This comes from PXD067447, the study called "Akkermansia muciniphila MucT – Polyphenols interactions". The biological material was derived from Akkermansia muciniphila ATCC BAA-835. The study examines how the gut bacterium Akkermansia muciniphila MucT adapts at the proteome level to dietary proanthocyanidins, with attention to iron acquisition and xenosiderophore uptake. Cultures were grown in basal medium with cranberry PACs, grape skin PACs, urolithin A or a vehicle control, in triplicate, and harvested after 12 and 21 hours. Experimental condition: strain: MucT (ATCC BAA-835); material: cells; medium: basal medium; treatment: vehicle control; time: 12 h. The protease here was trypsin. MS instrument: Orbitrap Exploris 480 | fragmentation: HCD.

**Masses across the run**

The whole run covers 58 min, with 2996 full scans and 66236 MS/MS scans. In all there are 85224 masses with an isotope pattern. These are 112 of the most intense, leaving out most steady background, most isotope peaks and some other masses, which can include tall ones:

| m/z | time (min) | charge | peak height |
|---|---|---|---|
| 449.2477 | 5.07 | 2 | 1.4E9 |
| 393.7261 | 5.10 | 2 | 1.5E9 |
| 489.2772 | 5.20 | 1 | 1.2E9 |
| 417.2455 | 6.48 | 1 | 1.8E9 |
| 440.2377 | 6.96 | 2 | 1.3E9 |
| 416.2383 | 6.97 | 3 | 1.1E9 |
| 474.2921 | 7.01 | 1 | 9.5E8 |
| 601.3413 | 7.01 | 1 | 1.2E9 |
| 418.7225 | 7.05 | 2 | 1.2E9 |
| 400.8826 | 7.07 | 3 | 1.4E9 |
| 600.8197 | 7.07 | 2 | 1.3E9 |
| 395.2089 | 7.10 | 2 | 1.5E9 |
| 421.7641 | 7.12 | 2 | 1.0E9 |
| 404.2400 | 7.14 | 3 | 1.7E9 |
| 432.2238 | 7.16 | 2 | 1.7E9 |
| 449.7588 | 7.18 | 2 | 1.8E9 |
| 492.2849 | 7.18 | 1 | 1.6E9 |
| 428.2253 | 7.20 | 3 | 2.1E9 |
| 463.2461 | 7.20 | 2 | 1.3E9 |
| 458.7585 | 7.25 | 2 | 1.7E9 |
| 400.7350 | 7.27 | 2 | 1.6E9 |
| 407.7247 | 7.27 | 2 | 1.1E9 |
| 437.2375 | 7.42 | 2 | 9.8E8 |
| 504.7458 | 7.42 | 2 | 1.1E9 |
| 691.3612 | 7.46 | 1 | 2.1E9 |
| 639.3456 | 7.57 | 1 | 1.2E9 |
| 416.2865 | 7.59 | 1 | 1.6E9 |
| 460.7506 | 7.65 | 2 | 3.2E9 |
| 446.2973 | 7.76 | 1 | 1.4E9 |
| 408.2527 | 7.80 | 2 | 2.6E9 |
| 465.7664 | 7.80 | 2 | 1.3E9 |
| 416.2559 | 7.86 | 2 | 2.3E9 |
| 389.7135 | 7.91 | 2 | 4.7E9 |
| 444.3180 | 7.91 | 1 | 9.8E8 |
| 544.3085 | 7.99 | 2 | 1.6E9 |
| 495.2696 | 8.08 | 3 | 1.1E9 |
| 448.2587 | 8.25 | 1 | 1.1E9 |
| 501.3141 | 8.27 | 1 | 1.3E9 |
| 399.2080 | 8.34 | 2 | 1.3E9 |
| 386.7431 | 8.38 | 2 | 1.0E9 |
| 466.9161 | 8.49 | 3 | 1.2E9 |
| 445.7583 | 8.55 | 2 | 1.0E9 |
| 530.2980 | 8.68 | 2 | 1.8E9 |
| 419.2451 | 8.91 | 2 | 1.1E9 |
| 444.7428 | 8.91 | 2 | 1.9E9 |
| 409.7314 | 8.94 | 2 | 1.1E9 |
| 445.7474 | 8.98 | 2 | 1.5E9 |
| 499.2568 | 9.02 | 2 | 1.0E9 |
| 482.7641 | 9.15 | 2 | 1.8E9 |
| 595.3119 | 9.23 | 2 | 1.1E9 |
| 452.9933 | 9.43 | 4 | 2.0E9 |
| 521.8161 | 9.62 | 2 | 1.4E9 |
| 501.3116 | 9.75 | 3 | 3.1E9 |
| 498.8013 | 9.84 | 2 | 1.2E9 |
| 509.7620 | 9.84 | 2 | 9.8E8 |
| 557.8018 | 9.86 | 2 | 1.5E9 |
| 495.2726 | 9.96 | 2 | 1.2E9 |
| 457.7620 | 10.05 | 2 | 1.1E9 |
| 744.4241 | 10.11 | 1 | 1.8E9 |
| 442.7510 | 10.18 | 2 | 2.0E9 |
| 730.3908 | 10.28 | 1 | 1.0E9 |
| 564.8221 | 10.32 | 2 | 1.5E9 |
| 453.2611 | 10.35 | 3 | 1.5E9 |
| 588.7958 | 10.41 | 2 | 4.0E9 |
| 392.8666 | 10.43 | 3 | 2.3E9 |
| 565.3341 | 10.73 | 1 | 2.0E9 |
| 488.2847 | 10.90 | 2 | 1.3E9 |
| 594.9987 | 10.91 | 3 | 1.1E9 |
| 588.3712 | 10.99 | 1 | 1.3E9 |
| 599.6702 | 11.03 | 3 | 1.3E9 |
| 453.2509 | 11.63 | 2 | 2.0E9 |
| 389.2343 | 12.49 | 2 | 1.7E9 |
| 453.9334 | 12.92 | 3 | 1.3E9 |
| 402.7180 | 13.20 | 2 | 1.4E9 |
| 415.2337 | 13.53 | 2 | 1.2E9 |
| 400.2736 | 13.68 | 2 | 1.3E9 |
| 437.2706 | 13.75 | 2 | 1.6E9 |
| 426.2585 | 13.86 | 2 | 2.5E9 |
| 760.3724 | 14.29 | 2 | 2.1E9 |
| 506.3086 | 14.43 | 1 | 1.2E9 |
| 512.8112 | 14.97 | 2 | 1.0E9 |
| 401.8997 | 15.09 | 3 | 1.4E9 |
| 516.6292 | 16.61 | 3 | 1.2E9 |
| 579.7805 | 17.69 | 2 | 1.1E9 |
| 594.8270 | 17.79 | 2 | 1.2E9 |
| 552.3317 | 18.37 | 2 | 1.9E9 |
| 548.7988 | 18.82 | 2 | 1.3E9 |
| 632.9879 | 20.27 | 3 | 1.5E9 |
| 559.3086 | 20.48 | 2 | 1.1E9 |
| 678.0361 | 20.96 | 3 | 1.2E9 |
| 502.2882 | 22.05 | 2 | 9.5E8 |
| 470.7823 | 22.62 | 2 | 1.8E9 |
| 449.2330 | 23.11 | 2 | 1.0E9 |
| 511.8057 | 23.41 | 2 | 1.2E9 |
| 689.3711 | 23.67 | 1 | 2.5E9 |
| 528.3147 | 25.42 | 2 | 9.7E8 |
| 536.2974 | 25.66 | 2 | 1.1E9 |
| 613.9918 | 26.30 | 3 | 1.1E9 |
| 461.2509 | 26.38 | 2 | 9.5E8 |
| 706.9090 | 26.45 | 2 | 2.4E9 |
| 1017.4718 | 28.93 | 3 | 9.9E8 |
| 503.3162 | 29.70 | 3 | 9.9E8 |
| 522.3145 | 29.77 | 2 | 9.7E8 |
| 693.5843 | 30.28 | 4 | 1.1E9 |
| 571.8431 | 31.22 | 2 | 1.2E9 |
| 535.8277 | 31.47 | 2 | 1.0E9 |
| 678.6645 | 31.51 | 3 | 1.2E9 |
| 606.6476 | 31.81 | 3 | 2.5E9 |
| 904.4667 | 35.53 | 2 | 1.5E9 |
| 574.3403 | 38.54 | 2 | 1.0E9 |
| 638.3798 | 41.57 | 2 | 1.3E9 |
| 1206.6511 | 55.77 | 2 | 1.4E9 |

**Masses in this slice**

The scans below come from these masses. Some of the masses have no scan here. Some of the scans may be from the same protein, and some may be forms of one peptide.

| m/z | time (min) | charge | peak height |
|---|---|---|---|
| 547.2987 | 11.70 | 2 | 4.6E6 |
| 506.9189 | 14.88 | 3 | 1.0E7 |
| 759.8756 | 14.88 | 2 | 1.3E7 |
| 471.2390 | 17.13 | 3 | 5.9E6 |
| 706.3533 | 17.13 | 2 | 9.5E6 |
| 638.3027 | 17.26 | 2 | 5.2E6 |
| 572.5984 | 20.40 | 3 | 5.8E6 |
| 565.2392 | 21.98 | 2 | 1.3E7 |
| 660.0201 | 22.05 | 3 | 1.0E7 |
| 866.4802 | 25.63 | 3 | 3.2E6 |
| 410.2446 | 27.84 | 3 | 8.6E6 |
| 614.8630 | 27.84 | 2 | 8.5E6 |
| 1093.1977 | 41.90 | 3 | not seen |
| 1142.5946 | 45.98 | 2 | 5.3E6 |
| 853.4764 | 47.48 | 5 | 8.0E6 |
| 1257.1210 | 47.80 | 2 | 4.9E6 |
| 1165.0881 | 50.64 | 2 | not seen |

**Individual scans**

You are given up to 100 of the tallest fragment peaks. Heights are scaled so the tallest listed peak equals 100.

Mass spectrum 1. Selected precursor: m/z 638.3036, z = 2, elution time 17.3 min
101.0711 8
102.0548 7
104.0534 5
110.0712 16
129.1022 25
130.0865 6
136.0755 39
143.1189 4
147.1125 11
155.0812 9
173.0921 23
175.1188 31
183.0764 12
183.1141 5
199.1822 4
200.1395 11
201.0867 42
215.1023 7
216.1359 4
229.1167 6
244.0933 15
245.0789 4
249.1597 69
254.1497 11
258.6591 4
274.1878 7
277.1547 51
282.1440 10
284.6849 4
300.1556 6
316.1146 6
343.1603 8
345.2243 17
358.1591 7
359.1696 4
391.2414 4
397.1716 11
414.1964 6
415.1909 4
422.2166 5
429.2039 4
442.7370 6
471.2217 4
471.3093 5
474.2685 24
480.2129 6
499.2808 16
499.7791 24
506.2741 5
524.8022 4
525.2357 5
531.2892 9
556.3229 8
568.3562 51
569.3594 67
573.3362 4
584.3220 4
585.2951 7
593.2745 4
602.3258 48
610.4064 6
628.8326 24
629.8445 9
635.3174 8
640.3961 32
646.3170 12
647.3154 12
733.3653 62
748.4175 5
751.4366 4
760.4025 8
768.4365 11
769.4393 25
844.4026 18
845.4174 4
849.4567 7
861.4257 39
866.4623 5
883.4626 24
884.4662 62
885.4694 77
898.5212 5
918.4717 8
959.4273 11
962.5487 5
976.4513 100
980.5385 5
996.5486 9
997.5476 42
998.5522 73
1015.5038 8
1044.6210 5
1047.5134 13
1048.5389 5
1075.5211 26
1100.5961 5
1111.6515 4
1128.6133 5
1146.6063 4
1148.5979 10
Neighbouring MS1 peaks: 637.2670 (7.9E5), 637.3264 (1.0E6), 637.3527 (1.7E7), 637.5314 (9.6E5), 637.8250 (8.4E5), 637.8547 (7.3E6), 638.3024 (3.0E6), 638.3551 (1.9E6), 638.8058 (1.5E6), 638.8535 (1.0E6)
Peak labels:
* 976.4513 = y(8)
* 733.3653 = y(6)
* 602.3258 = y(5)
* 201.0867 = b(2)
* 861.4257 = y(7)
* 175.1188 = y(1)
* 1075.5211 = y(9)
* 474.2685 = y(4)
* 173.0921 = a(2)
* 844.4026 = y(7)-NH3
* 345.2243 = y(3)
* 183.0764 = b(2)-H2O
* 959.4273 = y(8)-NH3
* 397.1716 = b(4)-H2O
* 282.1440 = b(3)-H2O
* 101.0711 = Imm-Q
* 343.1603 = internal VDQ
* 102.0548 = a(1)
* 274.1878 = y(2)
* 585.2951 = y(5)-NH3
* 414.1964 = internal AVDQ
* 300.1556 = b(3)
* 480.2129 = y(8)-NH3++
* 525.2357 = b(5)-H2O
* 104.0534 = Imm-M
Call: EAVDQMQEAVR
Confidence in the match: 0.99
Likely also present: YLIDEAPPAKR, charge 2, m/z 636.85; its peaks: b(2) 277.1547, y(5) 568.3562, y(7) 768.4365, y(8) 883.4626, y(9) 996.5486

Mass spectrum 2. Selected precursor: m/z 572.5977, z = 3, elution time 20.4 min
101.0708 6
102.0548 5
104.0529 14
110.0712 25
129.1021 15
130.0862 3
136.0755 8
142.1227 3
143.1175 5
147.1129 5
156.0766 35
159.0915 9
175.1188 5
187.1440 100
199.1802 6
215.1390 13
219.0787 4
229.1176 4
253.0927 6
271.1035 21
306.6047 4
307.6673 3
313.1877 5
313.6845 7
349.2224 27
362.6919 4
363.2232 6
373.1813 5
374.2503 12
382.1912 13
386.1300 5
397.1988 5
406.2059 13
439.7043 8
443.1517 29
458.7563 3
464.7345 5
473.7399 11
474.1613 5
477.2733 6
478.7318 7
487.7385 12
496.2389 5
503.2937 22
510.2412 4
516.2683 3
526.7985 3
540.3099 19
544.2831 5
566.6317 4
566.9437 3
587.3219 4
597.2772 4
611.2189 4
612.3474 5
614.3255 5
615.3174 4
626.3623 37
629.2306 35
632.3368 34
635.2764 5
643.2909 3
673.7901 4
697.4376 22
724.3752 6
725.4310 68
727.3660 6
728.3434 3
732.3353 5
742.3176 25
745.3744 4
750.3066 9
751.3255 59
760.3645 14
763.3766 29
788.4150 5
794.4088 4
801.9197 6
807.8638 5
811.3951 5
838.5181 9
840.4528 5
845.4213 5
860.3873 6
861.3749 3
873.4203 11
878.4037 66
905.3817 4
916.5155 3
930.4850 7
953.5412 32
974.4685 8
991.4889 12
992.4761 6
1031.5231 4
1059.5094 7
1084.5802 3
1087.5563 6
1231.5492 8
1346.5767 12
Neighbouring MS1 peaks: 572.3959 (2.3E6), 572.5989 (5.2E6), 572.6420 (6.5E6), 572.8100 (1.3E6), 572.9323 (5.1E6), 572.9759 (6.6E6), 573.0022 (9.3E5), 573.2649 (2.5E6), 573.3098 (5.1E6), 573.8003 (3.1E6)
Peak labels:
* 187.1440 = a(2)
* 751.3255 = y(12)++
* 629.2306 = y(5)
* 156.0766 = y(1)
* 443.1517 = y(4)
* 742.3176 = y(6)
* 110.0712 = Imm-H
* 271.1035 = y(2)
* 406.2059 = b(7)++
* 215.1390 = b(2)
* 487.7385 = b(8)++
* 159.0915 = Imm-W
* 136.0755 = Imm-Y
* 974.4685 = b(8)
* 478.7318 = b(8)-H2O++
* 253.0927 = y(2)-H2O
* 1087.5563 = b(9)
* 724.3752 = b(6)
* 811.3951 = b(7)
* 386.1300 = y(3)
* 397.1988 = b(7)-H2O++
* 102.0548 = Imm-E
* 544.2831 = b(9)++
* 474.1613 = internal WGDD
* 807.8638 = y(13)++
* 373.1813 = internal SER
* 587.3219 = b(5)
* 362.6919 = b(6)++
* 905.3817 = y(7)
* 611.2189 = y(5)-H2O
* 510.2412 = internal SERH
* 643.2909 = y(10)++
Call: TISERHSYLWGDDH
Confidence in the match: 0.99

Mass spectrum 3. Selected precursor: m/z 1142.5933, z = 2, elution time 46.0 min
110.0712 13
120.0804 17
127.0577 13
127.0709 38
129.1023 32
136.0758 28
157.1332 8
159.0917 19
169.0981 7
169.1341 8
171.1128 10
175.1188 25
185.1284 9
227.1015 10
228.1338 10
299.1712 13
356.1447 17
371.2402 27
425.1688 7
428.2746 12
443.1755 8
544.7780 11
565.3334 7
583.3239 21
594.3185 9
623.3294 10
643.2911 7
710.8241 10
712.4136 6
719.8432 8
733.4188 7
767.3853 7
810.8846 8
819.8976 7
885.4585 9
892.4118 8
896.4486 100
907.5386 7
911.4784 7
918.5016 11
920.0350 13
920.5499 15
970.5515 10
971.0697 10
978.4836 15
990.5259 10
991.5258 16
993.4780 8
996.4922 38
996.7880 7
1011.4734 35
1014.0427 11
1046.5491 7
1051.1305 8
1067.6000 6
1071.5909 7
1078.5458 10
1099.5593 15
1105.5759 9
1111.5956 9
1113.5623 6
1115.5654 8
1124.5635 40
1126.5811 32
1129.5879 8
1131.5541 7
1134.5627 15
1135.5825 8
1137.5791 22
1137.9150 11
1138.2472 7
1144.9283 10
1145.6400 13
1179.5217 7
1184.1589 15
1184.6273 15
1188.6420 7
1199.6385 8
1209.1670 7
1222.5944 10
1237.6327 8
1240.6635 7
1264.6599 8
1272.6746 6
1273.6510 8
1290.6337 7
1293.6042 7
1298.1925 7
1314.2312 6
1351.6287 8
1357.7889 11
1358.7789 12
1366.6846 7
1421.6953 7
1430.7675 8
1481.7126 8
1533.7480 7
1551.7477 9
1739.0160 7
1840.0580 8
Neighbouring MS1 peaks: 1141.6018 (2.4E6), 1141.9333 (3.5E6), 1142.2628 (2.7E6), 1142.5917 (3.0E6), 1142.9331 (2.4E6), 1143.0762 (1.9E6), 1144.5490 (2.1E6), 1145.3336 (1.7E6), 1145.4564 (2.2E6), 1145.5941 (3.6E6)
Peak labels: -
Call: unidentified

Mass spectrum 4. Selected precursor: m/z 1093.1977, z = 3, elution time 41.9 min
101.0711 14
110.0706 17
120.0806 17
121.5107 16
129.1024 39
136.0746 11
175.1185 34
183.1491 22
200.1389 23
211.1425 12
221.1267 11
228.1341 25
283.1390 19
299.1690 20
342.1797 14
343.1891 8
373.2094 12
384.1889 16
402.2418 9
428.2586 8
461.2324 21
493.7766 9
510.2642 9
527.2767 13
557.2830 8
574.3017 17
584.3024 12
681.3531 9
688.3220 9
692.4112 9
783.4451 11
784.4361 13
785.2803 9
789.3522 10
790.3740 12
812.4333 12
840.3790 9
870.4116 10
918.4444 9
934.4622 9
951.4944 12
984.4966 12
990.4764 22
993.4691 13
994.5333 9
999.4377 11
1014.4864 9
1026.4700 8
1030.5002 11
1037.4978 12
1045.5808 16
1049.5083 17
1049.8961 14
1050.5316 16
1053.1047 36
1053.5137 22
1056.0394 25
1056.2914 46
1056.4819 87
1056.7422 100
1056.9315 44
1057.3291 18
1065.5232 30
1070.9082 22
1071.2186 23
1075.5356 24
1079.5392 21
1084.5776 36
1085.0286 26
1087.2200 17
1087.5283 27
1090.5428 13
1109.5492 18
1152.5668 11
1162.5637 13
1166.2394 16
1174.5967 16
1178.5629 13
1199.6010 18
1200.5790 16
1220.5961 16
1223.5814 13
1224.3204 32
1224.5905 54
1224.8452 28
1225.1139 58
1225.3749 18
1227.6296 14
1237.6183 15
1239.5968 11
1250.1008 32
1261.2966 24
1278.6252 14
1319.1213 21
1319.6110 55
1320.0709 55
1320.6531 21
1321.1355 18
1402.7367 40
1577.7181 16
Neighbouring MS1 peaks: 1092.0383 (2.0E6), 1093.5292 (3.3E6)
Peak labels: -
Call: no peptide assigned

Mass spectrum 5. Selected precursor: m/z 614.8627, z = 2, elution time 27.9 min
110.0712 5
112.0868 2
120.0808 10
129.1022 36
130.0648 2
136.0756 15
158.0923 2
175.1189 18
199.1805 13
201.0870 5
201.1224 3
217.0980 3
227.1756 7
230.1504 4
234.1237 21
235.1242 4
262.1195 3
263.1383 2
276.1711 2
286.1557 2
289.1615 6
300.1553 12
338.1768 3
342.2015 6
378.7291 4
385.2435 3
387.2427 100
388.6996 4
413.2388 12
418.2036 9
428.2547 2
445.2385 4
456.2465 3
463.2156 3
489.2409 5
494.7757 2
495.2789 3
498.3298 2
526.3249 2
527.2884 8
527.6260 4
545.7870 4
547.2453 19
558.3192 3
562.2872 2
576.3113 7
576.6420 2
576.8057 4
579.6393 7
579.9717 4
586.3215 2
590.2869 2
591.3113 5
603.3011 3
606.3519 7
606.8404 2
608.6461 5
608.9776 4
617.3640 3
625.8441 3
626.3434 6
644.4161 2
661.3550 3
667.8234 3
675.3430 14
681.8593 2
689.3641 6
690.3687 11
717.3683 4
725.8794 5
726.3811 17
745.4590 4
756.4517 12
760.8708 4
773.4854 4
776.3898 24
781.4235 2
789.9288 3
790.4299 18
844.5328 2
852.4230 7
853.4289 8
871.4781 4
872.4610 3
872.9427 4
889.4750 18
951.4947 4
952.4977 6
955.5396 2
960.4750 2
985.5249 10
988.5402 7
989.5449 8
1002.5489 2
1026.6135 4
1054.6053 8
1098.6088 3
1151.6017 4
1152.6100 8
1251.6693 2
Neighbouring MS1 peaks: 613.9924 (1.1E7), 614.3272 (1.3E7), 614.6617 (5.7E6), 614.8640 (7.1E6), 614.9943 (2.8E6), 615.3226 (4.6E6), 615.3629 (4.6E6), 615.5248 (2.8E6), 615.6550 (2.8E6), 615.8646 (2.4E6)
Peak labels:
* 387.2427 = y(6)++
* 175.1189 = y(1)
* 199.1805 = a(2)
* 756.4517 = y(6)-NH3
* 120.0808 = Imm-F
* 985.5249 = y(8)-NH3
* 1054.6053 = b(9)
* 227.1756 = b(2)
* 606.3519 = precursor-NH3++
* 378.7291 = y(6)-NH3++
* 1026.6135 = a(9)
* 871.4781 = y(7)-NH3
* 773.4854 = y(6)
* 456.2465 = b(4)
* 1098.6088 = y(9)-NH3
* 558.3192 = y(9)++
* 955.5396 = b(8)
* 112.0868 = Imm-R-NH3
* 1002.5489 = y(8)
* 158.0923 = y(1)-NH3
Call: LLNDPFRVVR
Confidence in the match: 0.99
Likely also present: NFKAEVYVLTKEEGGR, charge 3, m/z 613.99; its peaks: b(2) 262.1195, y(3) 289.1615, y(4) 418.2036, y(5) 547.2453, y(6) 675.3430, b(6) 689.3641, y(7) 776.3898, b(7) 852.4230, y(8) 889.4750, b(8) 951.4947, y(9) 988.5402, y(10) 1151.6017

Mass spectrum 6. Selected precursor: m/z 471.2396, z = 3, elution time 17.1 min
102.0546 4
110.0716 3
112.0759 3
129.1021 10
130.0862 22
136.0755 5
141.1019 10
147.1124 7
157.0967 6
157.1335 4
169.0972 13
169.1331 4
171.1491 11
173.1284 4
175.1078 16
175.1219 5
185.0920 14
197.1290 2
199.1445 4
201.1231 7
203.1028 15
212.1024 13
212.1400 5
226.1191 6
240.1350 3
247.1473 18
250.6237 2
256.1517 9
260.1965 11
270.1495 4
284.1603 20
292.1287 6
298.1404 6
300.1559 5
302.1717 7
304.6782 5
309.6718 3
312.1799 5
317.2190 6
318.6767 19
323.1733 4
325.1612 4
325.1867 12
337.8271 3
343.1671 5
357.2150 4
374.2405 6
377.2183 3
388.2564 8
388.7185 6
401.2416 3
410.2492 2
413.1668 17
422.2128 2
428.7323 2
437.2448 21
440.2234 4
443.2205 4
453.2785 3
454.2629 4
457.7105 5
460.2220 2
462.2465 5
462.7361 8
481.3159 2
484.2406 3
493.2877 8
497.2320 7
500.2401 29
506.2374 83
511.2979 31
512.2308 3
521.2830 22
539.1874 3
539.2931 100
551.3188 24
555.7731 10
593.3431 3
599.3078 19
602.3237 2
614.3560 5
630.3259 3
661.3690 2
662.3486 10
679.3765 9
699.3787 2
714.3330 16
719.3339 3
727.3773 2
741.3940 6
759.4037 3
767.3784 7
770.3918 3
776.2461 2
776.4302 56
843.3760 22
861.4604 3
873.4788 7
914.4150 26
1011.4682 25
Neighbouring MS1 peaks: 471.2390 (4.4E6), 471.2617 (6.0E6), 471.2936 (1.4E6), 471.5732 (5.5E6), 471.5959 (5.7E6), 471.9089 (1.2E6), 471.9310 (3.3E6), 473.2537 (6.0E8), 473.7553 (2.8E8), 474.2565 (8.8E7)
Peak labels:
* 506.2374 = y(9)++
* 500.2401 = y(4)
* 914.4150 = y(8)
* 1011.4682 = y(9)
* 551.3188 = b(6)-H2O
* 843.3760 = y(7)
* 284.1603 = b(3)-H2O
* 599.3078 = y(5)
* 413.1668 = internal PAED
* 175.1078 = a(2)
* 714.3330 = y(6)
* 203.1028 = b(2)
* 185.0920 = b(2)-H2O
* 555.7731 = y(10)++
* 302.1717 = b(3)
* 497.2320 = y(9)-H2O++
* 298.1404 = internal PAE
* 175.1219 = y(1)
* 300.1559 = y(5)++
* 457.7105 = y(8)++
* 312.1799 = y(2)
* 102.0546 = Imm-E
* 443.2205 = y(3)
* 110.0716 = Imm-H
* 401.2416 = b(4)
* 250.6237 = y(4)++
Call: TTVVPAEDVGMHR
Confidence in the match: 0.99
Likely also present: EGRPVPPQYAGLK, charge 3, m/z 471.26; its peaks: y(1) 147.1124, y(2) 260.1965, y(3) 317.2190, y(4) 388.2564, b(4) 440.2234, b(5) 539.2931, y(6) 679.3765, y(7) 776.4302, b(8) 861.4604, y(8) 873.4788

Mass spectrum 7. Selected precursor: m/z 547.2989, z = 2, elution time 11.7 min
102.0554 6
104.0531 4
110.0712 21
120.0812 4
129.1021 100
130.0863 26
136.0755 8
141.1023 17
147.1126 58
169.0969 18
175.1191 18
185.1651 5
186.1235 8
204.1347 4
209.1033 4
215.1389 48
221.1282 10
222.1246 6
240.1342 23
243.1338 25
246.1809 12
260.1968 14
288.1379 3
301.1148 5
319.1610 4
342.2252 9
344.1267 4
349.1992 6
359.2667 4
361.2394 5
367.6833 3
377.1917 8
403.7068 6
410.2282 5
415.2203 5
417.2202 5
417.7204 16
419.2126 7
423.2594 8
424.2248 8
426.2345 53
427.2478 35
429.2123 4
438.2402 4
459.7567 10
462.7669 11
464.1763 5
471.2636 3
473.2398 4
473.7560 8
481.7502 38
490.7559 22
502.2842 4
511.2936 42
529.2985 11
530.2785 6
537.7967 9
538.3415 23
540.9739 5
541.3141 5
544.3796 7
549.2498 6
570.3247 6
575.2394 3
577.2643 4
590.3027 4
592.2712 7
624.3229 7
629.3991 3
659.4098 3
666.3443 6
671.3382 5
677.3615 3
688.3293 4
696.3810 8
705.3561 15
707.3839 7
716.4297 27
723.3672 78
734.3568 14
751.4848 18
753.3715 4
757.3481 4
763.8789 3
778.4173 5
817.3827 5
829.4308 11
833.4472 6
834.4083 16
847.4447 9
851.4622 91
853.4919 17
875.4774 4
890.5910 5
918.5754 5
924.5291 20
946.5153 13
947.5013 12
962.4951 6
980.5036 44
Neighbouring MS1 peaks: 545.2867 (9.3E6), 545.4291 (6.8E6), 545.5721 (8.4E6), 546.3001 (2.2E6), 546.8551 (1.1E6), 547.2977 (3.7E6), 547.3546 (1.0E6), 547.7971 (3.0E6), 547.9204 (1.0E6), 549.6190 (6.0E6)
Peak labels: -
Call: unassigned

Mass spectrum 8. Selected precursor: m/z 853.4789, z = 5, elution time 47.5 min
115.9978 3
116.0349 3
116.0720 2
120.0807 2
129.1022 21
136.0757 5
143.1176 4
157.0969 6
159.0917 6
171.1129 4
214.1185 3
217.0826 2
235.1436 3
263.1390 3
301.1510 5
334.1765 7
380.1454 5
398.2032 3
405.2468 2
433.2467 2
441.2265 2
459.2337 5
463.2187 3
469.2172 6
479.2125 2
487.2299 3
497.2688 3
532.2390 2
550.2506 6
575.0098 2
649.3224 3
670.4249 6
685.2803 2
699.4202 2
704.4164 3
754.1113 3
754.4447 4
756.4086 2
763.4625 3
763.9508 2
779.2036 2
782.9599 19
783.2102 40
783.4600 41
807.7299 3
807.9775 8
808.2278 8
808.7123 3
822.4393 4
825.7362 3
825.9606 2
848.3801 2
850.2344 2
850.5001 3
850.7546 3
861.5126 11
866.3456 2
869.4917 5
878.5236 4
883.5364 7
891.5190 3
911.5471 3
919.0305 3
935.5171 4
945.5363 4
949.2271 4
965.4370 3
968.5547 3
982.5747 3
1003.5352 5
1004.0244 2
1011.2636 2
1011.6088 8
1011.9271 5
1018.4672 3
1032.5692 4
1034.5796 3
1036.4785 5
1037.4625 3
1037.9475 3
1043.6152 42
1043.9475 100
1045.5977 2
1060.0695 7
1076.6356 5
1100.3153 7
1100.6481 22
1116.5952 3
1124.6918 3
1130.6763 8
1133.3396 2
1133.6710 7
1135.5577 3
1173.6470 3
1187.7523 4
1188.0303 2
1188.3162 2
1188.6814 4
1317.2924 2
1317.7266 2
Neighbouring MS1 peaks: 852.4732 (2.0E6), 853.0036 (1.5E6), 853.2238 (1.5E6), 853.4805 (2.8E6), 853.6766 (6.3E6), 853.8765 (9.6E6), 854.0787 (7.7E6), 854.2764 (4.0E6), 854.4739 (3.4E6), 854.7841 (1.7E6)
Peak labels:
* 1043.9475 = y(29)+++ iso1
* 1043.6152 = y(29)+++
* 1100.6481 = y(31)+++ iso1
* 129.1022 = a(2)
* 1130.6763 = y(21)++
* 1100.3153 = y(31)+++
* 1133.6710 = y(32)+++ iso1
* 883.5364 = y(8)
* 334.1765 = internal YVA
* 157.0969 = b(2)
* 159.0917 = Imm-W
* 670.4249 = y(6)
* 469.2172 = b(5)-H2O
* 301.1510 = b(4)
* 380.1454 = internal SEY
* 136.0757 = Imm-Y
* 869.4917 = y(16)++
* 1036.4785 = b(10)
* 459.2337 = a(5)
* 1076.6356 = y(30)+++
* 754.4447 = y(21)+++ iso1
* 949.2271 = y(26)+++
* 214.1185 = b(3)
* 1135.5577 = b(11)
* 497.2688 = internal PSVNV
* 965.4370 = b(9)
* 463.2187 = internal EYVA
* 919.0305 = y(17)++
* 487.2299 = b(5)
* 398.2032 = internal PSVN
* 1018.4672 = b(10)-H2O
* 754.1113 = y(21)+++
* 1133.3396 = y(32)+++
* 479.2125 = internal SEYV
* 1011.2636 = y(28)+++
Call: GVGSWSEYVAVPSVNVMKLPVKVVPVQAAM[Oxidation]LKVNPLTALR
Confidence in the match: 0.35

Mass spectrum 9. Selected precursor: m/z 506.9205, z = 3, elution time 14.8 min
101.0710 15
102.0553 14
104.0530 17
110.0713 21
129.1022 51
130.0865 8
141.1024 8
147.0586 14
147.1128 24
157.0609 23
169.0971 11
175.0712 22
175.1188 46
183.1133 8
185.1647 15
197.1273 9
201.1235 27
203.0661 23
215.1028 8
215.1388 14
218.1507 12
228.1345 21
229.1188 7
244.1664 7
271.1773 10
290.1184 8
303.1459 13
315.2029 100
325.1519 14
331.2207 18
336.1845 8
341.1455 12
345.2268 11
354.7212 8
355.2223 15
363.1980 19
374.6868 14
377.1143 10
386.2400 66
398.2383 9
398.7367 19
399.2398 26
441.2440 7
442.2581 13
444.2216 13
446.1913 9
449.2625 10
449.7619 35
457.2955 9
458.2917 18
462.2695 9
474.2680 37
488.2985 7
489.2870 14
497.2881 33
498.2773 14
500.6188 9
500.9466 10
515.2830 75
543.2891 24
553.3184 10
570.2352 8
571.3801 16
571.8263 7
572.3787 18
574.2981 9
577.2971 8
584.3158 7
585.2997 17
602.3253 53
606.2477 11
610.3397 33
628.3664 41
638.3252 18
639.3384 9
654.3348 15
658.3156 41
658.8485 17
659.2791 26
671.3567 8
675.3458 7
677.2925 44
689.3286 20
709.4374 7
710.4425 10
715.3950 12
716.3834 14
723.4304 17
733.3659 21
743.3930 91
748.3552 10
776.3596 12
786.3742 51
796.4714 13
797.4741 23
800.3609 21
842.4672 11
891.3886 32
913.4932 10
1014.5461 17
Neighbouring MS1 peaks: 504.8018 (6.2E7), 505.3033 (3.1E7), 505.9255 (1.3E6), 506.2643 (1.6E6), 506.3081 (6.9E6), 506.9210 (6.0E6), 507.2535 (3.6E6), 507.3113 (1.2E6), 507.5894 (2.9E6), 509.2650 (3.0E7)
Compared with scan 1, this peptide measures about 243.15 Da heavier. Shared peaks include that scan's y(1), y(3), y(4), y(5) and y(6). Moved by the same mass: that scan's b(3) to 543.2891 (b(5) here).
Peak labels:
* 602.3253 = y(5)
* 786.3742 = b(7)
* 175.1188 = y(1)
* 658.3156 = b(6)
* 474.2680 = y(4)
* 543.2891 = b(5)
* 733.3659 = y(6)
* 104.0530 = Imm-M
* 585.2997 = y(5)-NH3
* 101.0710 = Imm-Q
* 102.0553 = Imm-E
* 444.2216 = b(4)
* 345.2268 = y(3)
* 584.3158 = y(5)-H2O
Call: SREAVDQMQEAVR
Confidence in the match: 0.90
Likely also present: ELQRELGNDVTSR, charge 3, m/z 506.26; its peaks: y(3) 363.1980, y(4) 462.2695, y(5) 577.2971, y(7) 748.3552

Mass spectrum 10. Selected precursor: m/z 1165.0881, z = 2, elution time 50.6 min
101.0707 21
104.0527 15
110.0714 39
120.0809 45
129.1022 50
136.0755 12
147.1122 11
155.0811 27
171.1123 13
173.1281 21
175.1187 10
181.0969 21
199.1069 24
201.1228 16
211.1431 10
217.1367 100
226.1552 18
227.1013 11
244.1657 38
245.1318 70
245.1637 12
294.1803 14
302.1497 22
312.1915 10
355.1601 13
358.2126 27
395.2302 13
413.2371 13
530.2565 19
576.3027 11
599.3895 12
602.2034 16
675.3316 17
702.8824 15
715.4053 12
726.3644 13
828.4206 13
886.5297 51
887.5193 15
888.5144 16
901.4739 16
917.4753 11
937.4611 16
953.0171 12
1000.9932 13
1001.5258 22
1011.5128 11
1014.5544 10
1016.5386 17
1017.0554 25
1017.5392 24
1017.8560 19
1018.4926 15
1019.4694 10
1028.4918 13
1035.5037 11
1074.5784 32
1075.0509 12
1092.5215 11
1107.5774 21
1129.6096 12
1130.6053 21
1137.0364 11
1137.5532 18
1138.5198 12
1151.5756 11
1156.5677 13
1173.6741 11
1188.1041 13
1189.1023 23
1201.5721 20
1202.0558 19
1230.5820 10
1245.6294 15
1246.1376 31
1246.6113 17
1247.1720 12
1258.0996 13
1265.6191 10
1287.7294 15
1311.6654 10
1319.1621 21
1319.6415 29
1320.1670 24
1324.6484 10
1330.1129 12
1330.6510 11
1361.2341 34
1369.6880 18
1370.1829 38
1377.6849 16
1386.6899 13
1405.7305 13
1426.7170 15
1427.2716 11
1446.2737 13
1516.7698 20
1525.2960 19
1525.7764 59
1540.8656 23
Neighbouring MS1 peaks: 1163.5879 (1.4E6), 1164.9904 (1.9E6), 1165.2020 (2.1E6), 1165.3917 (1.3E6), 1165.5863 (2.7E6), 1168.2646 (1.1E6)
Peak labels:
* 217.1367 = a(2)
* 245.1318 = b(2)
* 1525.7764 = y(14)
* 129.1022 = y(1)-H2O
* 120.0809 = Imm-F
* 1426.7170 = y(13)
* 104.0527 = Imm-M
* 1018.4926 = b(8)
* 1156.5677 = precursor-NH3++
* 136.0755 = Imm-Y
* 1011.5128 = y(9)-NH3
* 147.1122 = y(1)
* 1311.6654 = y(12)
Call: MLPYLWVDSPVGYVLNGFMK
Confidence in the match: 0.25

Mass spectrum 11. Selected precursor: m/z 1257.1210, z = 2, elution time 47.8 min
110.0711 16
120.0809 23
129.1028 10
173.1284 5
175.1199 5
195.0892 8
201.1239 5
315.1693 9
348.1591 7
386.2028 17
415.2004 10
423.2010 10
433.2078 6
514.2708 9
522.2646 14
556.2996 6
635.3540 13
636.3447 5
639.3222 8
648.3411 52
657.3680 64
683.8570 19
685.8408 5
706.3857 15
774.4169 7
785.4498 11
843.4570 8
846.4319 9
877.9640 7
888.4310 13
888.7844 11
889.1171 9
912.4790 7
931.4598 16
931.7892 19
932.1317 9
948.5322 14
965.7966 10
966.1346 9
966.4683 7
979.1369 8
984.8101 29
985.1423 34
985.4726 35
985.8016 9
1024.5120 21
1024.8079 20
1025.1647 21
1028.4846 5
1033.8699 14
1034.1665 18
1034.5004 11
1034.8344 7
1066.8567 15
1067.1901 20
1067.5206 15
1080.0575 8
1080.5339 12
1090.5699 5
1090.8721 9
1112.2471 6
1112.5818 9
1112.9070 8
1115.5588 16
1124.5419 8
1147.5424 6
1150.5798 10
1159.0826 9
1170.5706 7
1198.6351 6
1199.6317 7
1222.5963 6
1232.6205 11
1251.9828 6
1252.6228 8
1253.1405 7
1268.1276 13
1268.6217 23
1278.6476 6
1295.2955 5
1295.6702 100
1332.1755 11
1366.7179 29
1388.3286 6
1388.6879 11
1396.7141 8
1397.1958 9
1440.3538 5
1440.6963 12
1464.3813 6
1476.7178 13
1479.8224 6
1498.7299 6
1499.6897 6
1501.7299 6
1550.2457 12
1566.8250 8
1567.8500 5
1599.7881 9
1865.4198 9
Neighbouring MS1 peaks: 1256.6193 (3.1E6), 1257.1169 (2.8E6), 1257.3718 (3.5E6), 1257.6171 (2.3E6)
Peak labels: -
Call: no reliable match

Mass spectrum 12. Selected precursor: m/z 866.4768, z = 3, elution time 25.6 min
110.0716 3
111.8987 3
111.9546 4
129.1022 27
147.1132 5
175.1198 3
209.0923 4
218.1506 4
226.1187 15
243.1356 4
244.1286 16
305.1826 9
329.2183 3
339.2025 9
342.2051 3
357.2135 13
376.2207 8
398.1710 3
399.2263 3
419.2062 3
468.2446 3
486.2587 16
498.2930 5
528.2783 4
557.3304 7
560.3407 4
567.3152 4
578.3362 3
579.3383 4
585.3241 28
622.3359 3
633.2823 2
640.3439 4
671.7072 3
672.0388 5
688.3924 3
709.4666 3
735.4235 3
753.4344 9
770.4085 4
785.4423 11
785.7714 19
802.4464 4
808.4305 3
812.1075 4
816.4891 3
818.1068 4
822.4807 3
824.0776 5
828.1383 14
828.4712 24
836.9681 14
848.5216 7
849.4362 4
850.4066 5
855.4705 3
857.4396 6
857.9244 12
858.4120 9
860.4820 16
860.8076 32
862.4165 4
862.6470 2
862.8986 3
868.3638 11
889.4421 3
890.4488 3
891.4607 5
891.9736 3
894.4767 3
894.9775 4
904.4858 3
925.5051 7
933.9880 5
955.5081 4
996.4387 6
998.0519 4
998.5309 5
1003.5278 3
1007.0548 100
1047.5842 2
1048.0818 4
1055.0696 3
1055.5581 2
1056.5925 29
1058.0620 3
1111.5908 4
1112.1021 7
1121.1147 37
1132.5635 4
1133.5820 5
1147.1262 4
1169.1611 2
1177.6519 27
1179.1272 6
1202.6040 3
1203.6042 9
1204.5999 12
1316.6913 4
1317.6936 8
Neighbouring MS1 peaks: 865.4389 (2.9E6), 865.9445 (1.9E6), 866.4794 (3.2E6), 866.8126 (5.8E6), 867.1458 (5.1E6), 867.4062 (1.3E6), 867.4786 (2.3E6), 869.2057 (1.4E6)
Peak labels: -
Call: no peptide assigned

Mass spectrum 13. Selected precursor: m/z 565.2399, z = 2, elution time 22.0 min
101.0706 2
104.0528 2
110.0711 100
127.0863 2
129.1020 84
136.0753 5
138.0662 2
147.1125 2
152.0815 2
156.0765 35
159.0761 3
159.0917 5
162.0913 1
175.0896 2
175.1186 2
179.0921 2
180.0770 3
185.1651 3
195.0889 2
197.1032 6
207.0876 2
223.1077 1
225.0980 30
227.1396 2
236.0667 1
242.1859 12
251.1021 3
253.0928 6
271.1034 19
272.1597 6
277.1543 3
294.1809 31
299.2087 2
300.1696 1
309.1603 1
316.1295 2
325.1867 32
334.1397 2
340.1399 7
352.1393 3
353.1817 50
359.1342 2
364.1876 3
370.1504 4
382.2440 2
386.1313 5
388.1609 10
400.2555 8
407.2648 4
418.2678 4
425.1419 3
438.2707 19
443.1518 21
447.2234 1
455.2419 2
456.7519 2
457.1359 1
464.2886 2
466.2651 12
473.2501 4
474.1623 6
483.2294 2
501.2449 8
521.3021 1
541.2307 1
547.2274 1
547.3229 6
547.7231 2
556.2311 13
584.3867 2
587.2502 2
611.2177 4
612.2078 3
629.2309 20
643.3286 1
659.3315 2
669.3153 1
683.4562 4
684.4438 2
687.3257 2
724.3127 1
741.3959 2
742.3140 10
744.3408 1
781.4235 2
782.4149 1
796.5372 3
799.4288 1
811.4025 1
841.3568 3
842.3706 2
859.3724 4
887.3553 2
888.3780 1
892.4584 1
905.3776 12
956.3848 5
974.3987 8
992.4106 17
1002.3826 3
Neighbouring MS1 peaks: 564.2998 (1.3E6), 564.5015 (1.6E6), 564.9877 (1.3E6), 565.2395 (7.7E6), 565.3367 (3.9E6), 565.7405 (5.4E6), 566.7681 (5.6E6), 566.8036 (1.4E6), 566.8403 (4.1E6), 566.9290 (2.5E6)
Against scan 2, the neutral mass is about 586.31 Da lighter. Recurring here: that scan's y(1), y(2), y(3), y(4), y(5), y(6) and y(7). Moved by the same mass: that scan's b(8) to 388.1609 (b(3) here), b(9) to 501.2449 (b(4) here).
Peak labels:
* 110.0711 = Imm-H
* 156.0765 = y(1)
* 225.0980 = b(2)
* 443.1518 = y(4)
* 629.2309 = y(5)
* 271.1034 = y(2)
* 992.4106 = y(8)
* 556.2311 = precursor-H2O++
* 905.3776 = y(7)
* 388.1609 = b(3)
* 742.3140 = y(6)
* 974.3987 = b(8)
* 501.2449 = b(4)
* 474.1623 = internal WGDD
* 253.0928 = y(2)-H2O
* 197.1032 = a(2)
* 956.3848 = b(8)-H2O
* 136.0753 = Imm-Y
* 159.0917 = Imm-W
* 386.1313 = y(3)
* 611.2177 = y(5)-H2O
* 859.3724 = b(7)
* 473.2501 = a(4)
* 370.1504 = b(3)-H2O
* 277.1543 = internal YL
* 425.1419 = y(4)-H2O
* 841.3568 = b(7)-H2O
* 251.1021 = internal SY
* 364.1876 = internal SYL
* 138.0662 = y(1)-H2O
* 687.3257 = b(5)
* 659.3315 = a(5)
* 207.0876 = b(2)-H2O
* 359.1342 = internal WGD
* 483.2294 = b(4)-H2O
* 223.1077 = internal SY-CO
* 744.3408 = b(6)
* 300.1696 = internal LW
* 669.3153 = b(5)-H2O
Call: HSYLWGDDH
Confidence in the match: 0.99

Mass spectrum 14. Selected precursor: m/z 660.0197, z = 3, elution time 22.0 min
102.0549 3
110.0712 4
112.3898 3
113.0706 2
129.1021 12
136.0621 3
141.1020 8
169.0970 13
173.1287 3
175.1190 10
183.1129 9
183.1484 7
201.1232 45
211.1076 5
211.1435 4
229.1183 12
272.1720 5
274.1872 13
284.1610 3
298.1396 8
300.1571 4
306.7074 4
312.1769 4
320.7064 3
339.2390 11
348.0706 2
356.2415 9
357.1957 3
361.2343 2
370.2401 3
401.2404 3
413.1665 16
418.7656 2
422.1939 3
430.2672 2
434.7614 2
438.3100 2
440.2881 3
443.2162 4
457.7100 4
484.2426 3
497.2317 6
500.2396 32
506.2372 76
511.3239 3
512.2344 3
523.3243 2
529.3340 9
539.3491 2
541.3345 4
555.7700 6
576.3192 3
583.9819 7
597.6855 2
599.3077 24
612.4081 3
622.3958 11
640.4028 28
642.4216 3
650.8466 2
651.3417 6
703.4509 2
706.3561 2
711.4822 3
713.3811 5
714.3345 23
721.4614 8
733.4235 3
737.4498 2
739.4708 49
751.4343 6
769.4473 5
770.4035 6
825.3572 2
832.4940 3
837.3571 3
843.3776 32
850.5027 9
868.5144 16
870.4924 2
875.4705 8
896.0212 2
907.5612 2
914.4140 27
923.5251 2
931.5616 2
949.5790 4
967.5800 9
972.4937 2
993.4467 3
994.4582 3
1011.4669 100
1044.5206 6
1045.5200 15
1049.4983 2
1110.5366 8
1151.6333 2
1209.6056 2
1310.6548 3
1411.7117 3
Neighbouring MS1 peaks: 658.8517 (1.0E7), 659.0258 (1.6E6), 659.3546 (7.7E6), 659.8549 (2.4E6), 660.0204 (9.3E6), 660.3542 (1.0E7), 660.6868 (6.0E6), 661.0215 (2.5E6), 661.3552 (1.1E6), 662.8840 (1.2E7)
Relative to scan 6, the neutral mass is about 566.34 Da heavier. Shared peaks include that scan's y(5)++, y(6), y(7), y(8), y(8)++, y(9), y(9)++ and y(10)++. Shifted by that mass: that scan's b(2) to 769.4473 (b(7) here), b(3) to 868.5144 (b(8) here), b(4) to 967.5800 (b(9) here).
Peak labels:
* 1011.4669 = y(9)
* 506.2372 = y(9)++
* 201.1232 = a(2)
* 500.2396 = y(4)
* 843.3776 = y(7)
* 640.4028 = internal PLKTTV
* 914.4140 = y(8)
* 599.3077 = y(5)
* 714.3345 = y(6)
* 413.1665 = internal PAED
* 868.5144 = b(8)
* 169.0970 = internal PA
* 229.1183 = b(2)
* 339.2390 = internal PLK
* 175.1190 = y(1)
* 850.5027 = b(8)-H2O
* 967.5800 = b(9)
* 1110.5366 = y(10)
* 141.1020 = internal PA-CO
* 298.1396 = internal PAE
* 875.4705 = y(16)++
* 183.1484 = internal PL-CO
* 583.9819 = y(16)+++
* 770.4035 = y(14)++
* 751.4343 = b(7)-H2O
* 497.2317 = y(9)-H2O++
* 555.7700 = y(10)++
* 211.1076 = b(2)-H2O
* 769.4473 = b(7)
* 110.0712 = Imm-H
* 211.1435 = internal PL
* 300.1571 = y(5)++
* 949.5790 = b(9)-H2O
* 312.1769 = y(2)
* 443.2162 = y(3)
* 457.7100 = y(8)++
* 541.3345 = internal PLKTT
* 440.2881 = internal PLKT
* 512.2344 = internal PAEDV
* 1411.7117 = y(13)
* 401.2404 = internal TTVV
* 994.4582 = y(9)-H2O iso1
* 993.4467 = y(9)-H2O
* 422.1939 = y(7)++
* 1310.6548 = y(12)
* 102.0549 = a(1)
* 434.7614 = b(8)++
* 1209.6056 = y(11)
* 430.2672 = internal KTTV
* 438.3100 = internal VPLK
* 706.3561 = y(13)++
Call: EVPLKTTVVPAEDVGMHR
Confidence in the match: 0.99

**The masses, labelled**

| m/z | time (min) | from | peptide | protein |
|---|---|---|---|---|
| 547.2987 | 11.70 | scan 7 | unassigned | - |
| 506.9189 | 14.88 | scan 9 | SREAVDQMQEAVR | Cytochrome C family protein (B2UNA6) |
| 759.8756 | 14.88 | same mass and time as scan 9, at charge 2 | SREAVDQMQEAVR | Cytochrome C family protein (B2UNA6) |
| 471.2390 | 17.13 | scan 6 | TTVVPAEDVGMHR | Uncharacterized protein (B2UQ44) |
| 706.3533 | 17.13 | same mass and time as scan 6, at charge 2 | TTVVPAEDVGMHR | Uncharacterized protein (B2UQ44) |
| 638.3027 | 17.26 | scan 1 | EAVDQMQEAVR | Cytochrome C family protein (B2UNA6) |
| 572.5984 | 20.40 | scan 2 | TISERHSYLWGDDH | Uncharacterized protein (B2UQ44) |
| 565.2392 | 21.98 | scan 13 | HSYLWGDDH | Uncharacterized protein (B2UQ44) |
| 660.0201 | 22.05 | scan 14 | EVPLKTTVVPAEDVGMHR | Uncharacterized protein (B2UQ44) |
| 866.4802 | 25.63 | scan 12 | unassigned | - |
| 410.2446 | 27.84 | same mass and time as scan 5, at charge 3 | LLNDPFRVVR | Cytochrome C family protein (B2UNA6) |
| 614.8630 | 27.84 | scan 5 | LLNDPFRVVR | Cytochrome C family protein (B2UNA6) |
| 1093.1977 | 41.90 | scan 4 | unassigned | - |
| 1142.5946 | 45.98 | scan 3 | unassigned | - |
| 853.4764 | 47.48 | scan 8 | GVGSWSEYVAVPSVNVMKLPVKVVPVQAAM[Oxidation]LKVNPLTALR (only a guess) | - |
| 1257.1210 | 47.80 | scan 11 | unassigned | - |
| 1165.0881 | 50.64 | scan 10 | MLPYLWVDSPVGYVLNGFMK (only a guess) | Uncharacterized protein (B2UQ44), if the peptide is right |

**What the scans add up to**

- Scans 1, 5 and 9: 3 peptides of Cytochrome C family protein (Amuc_0379, B2UNA6). These scans cover residues 542-551 and 633-645 of its 767 residues.
- Scans 2, 6, 13 and 14: 4 peptides of Uncharacterized protein (Amuc_0743, B2UQ44). These scans cover residues 48-65 and 164-177 of its 177 residues. Scan 10 may belong here too.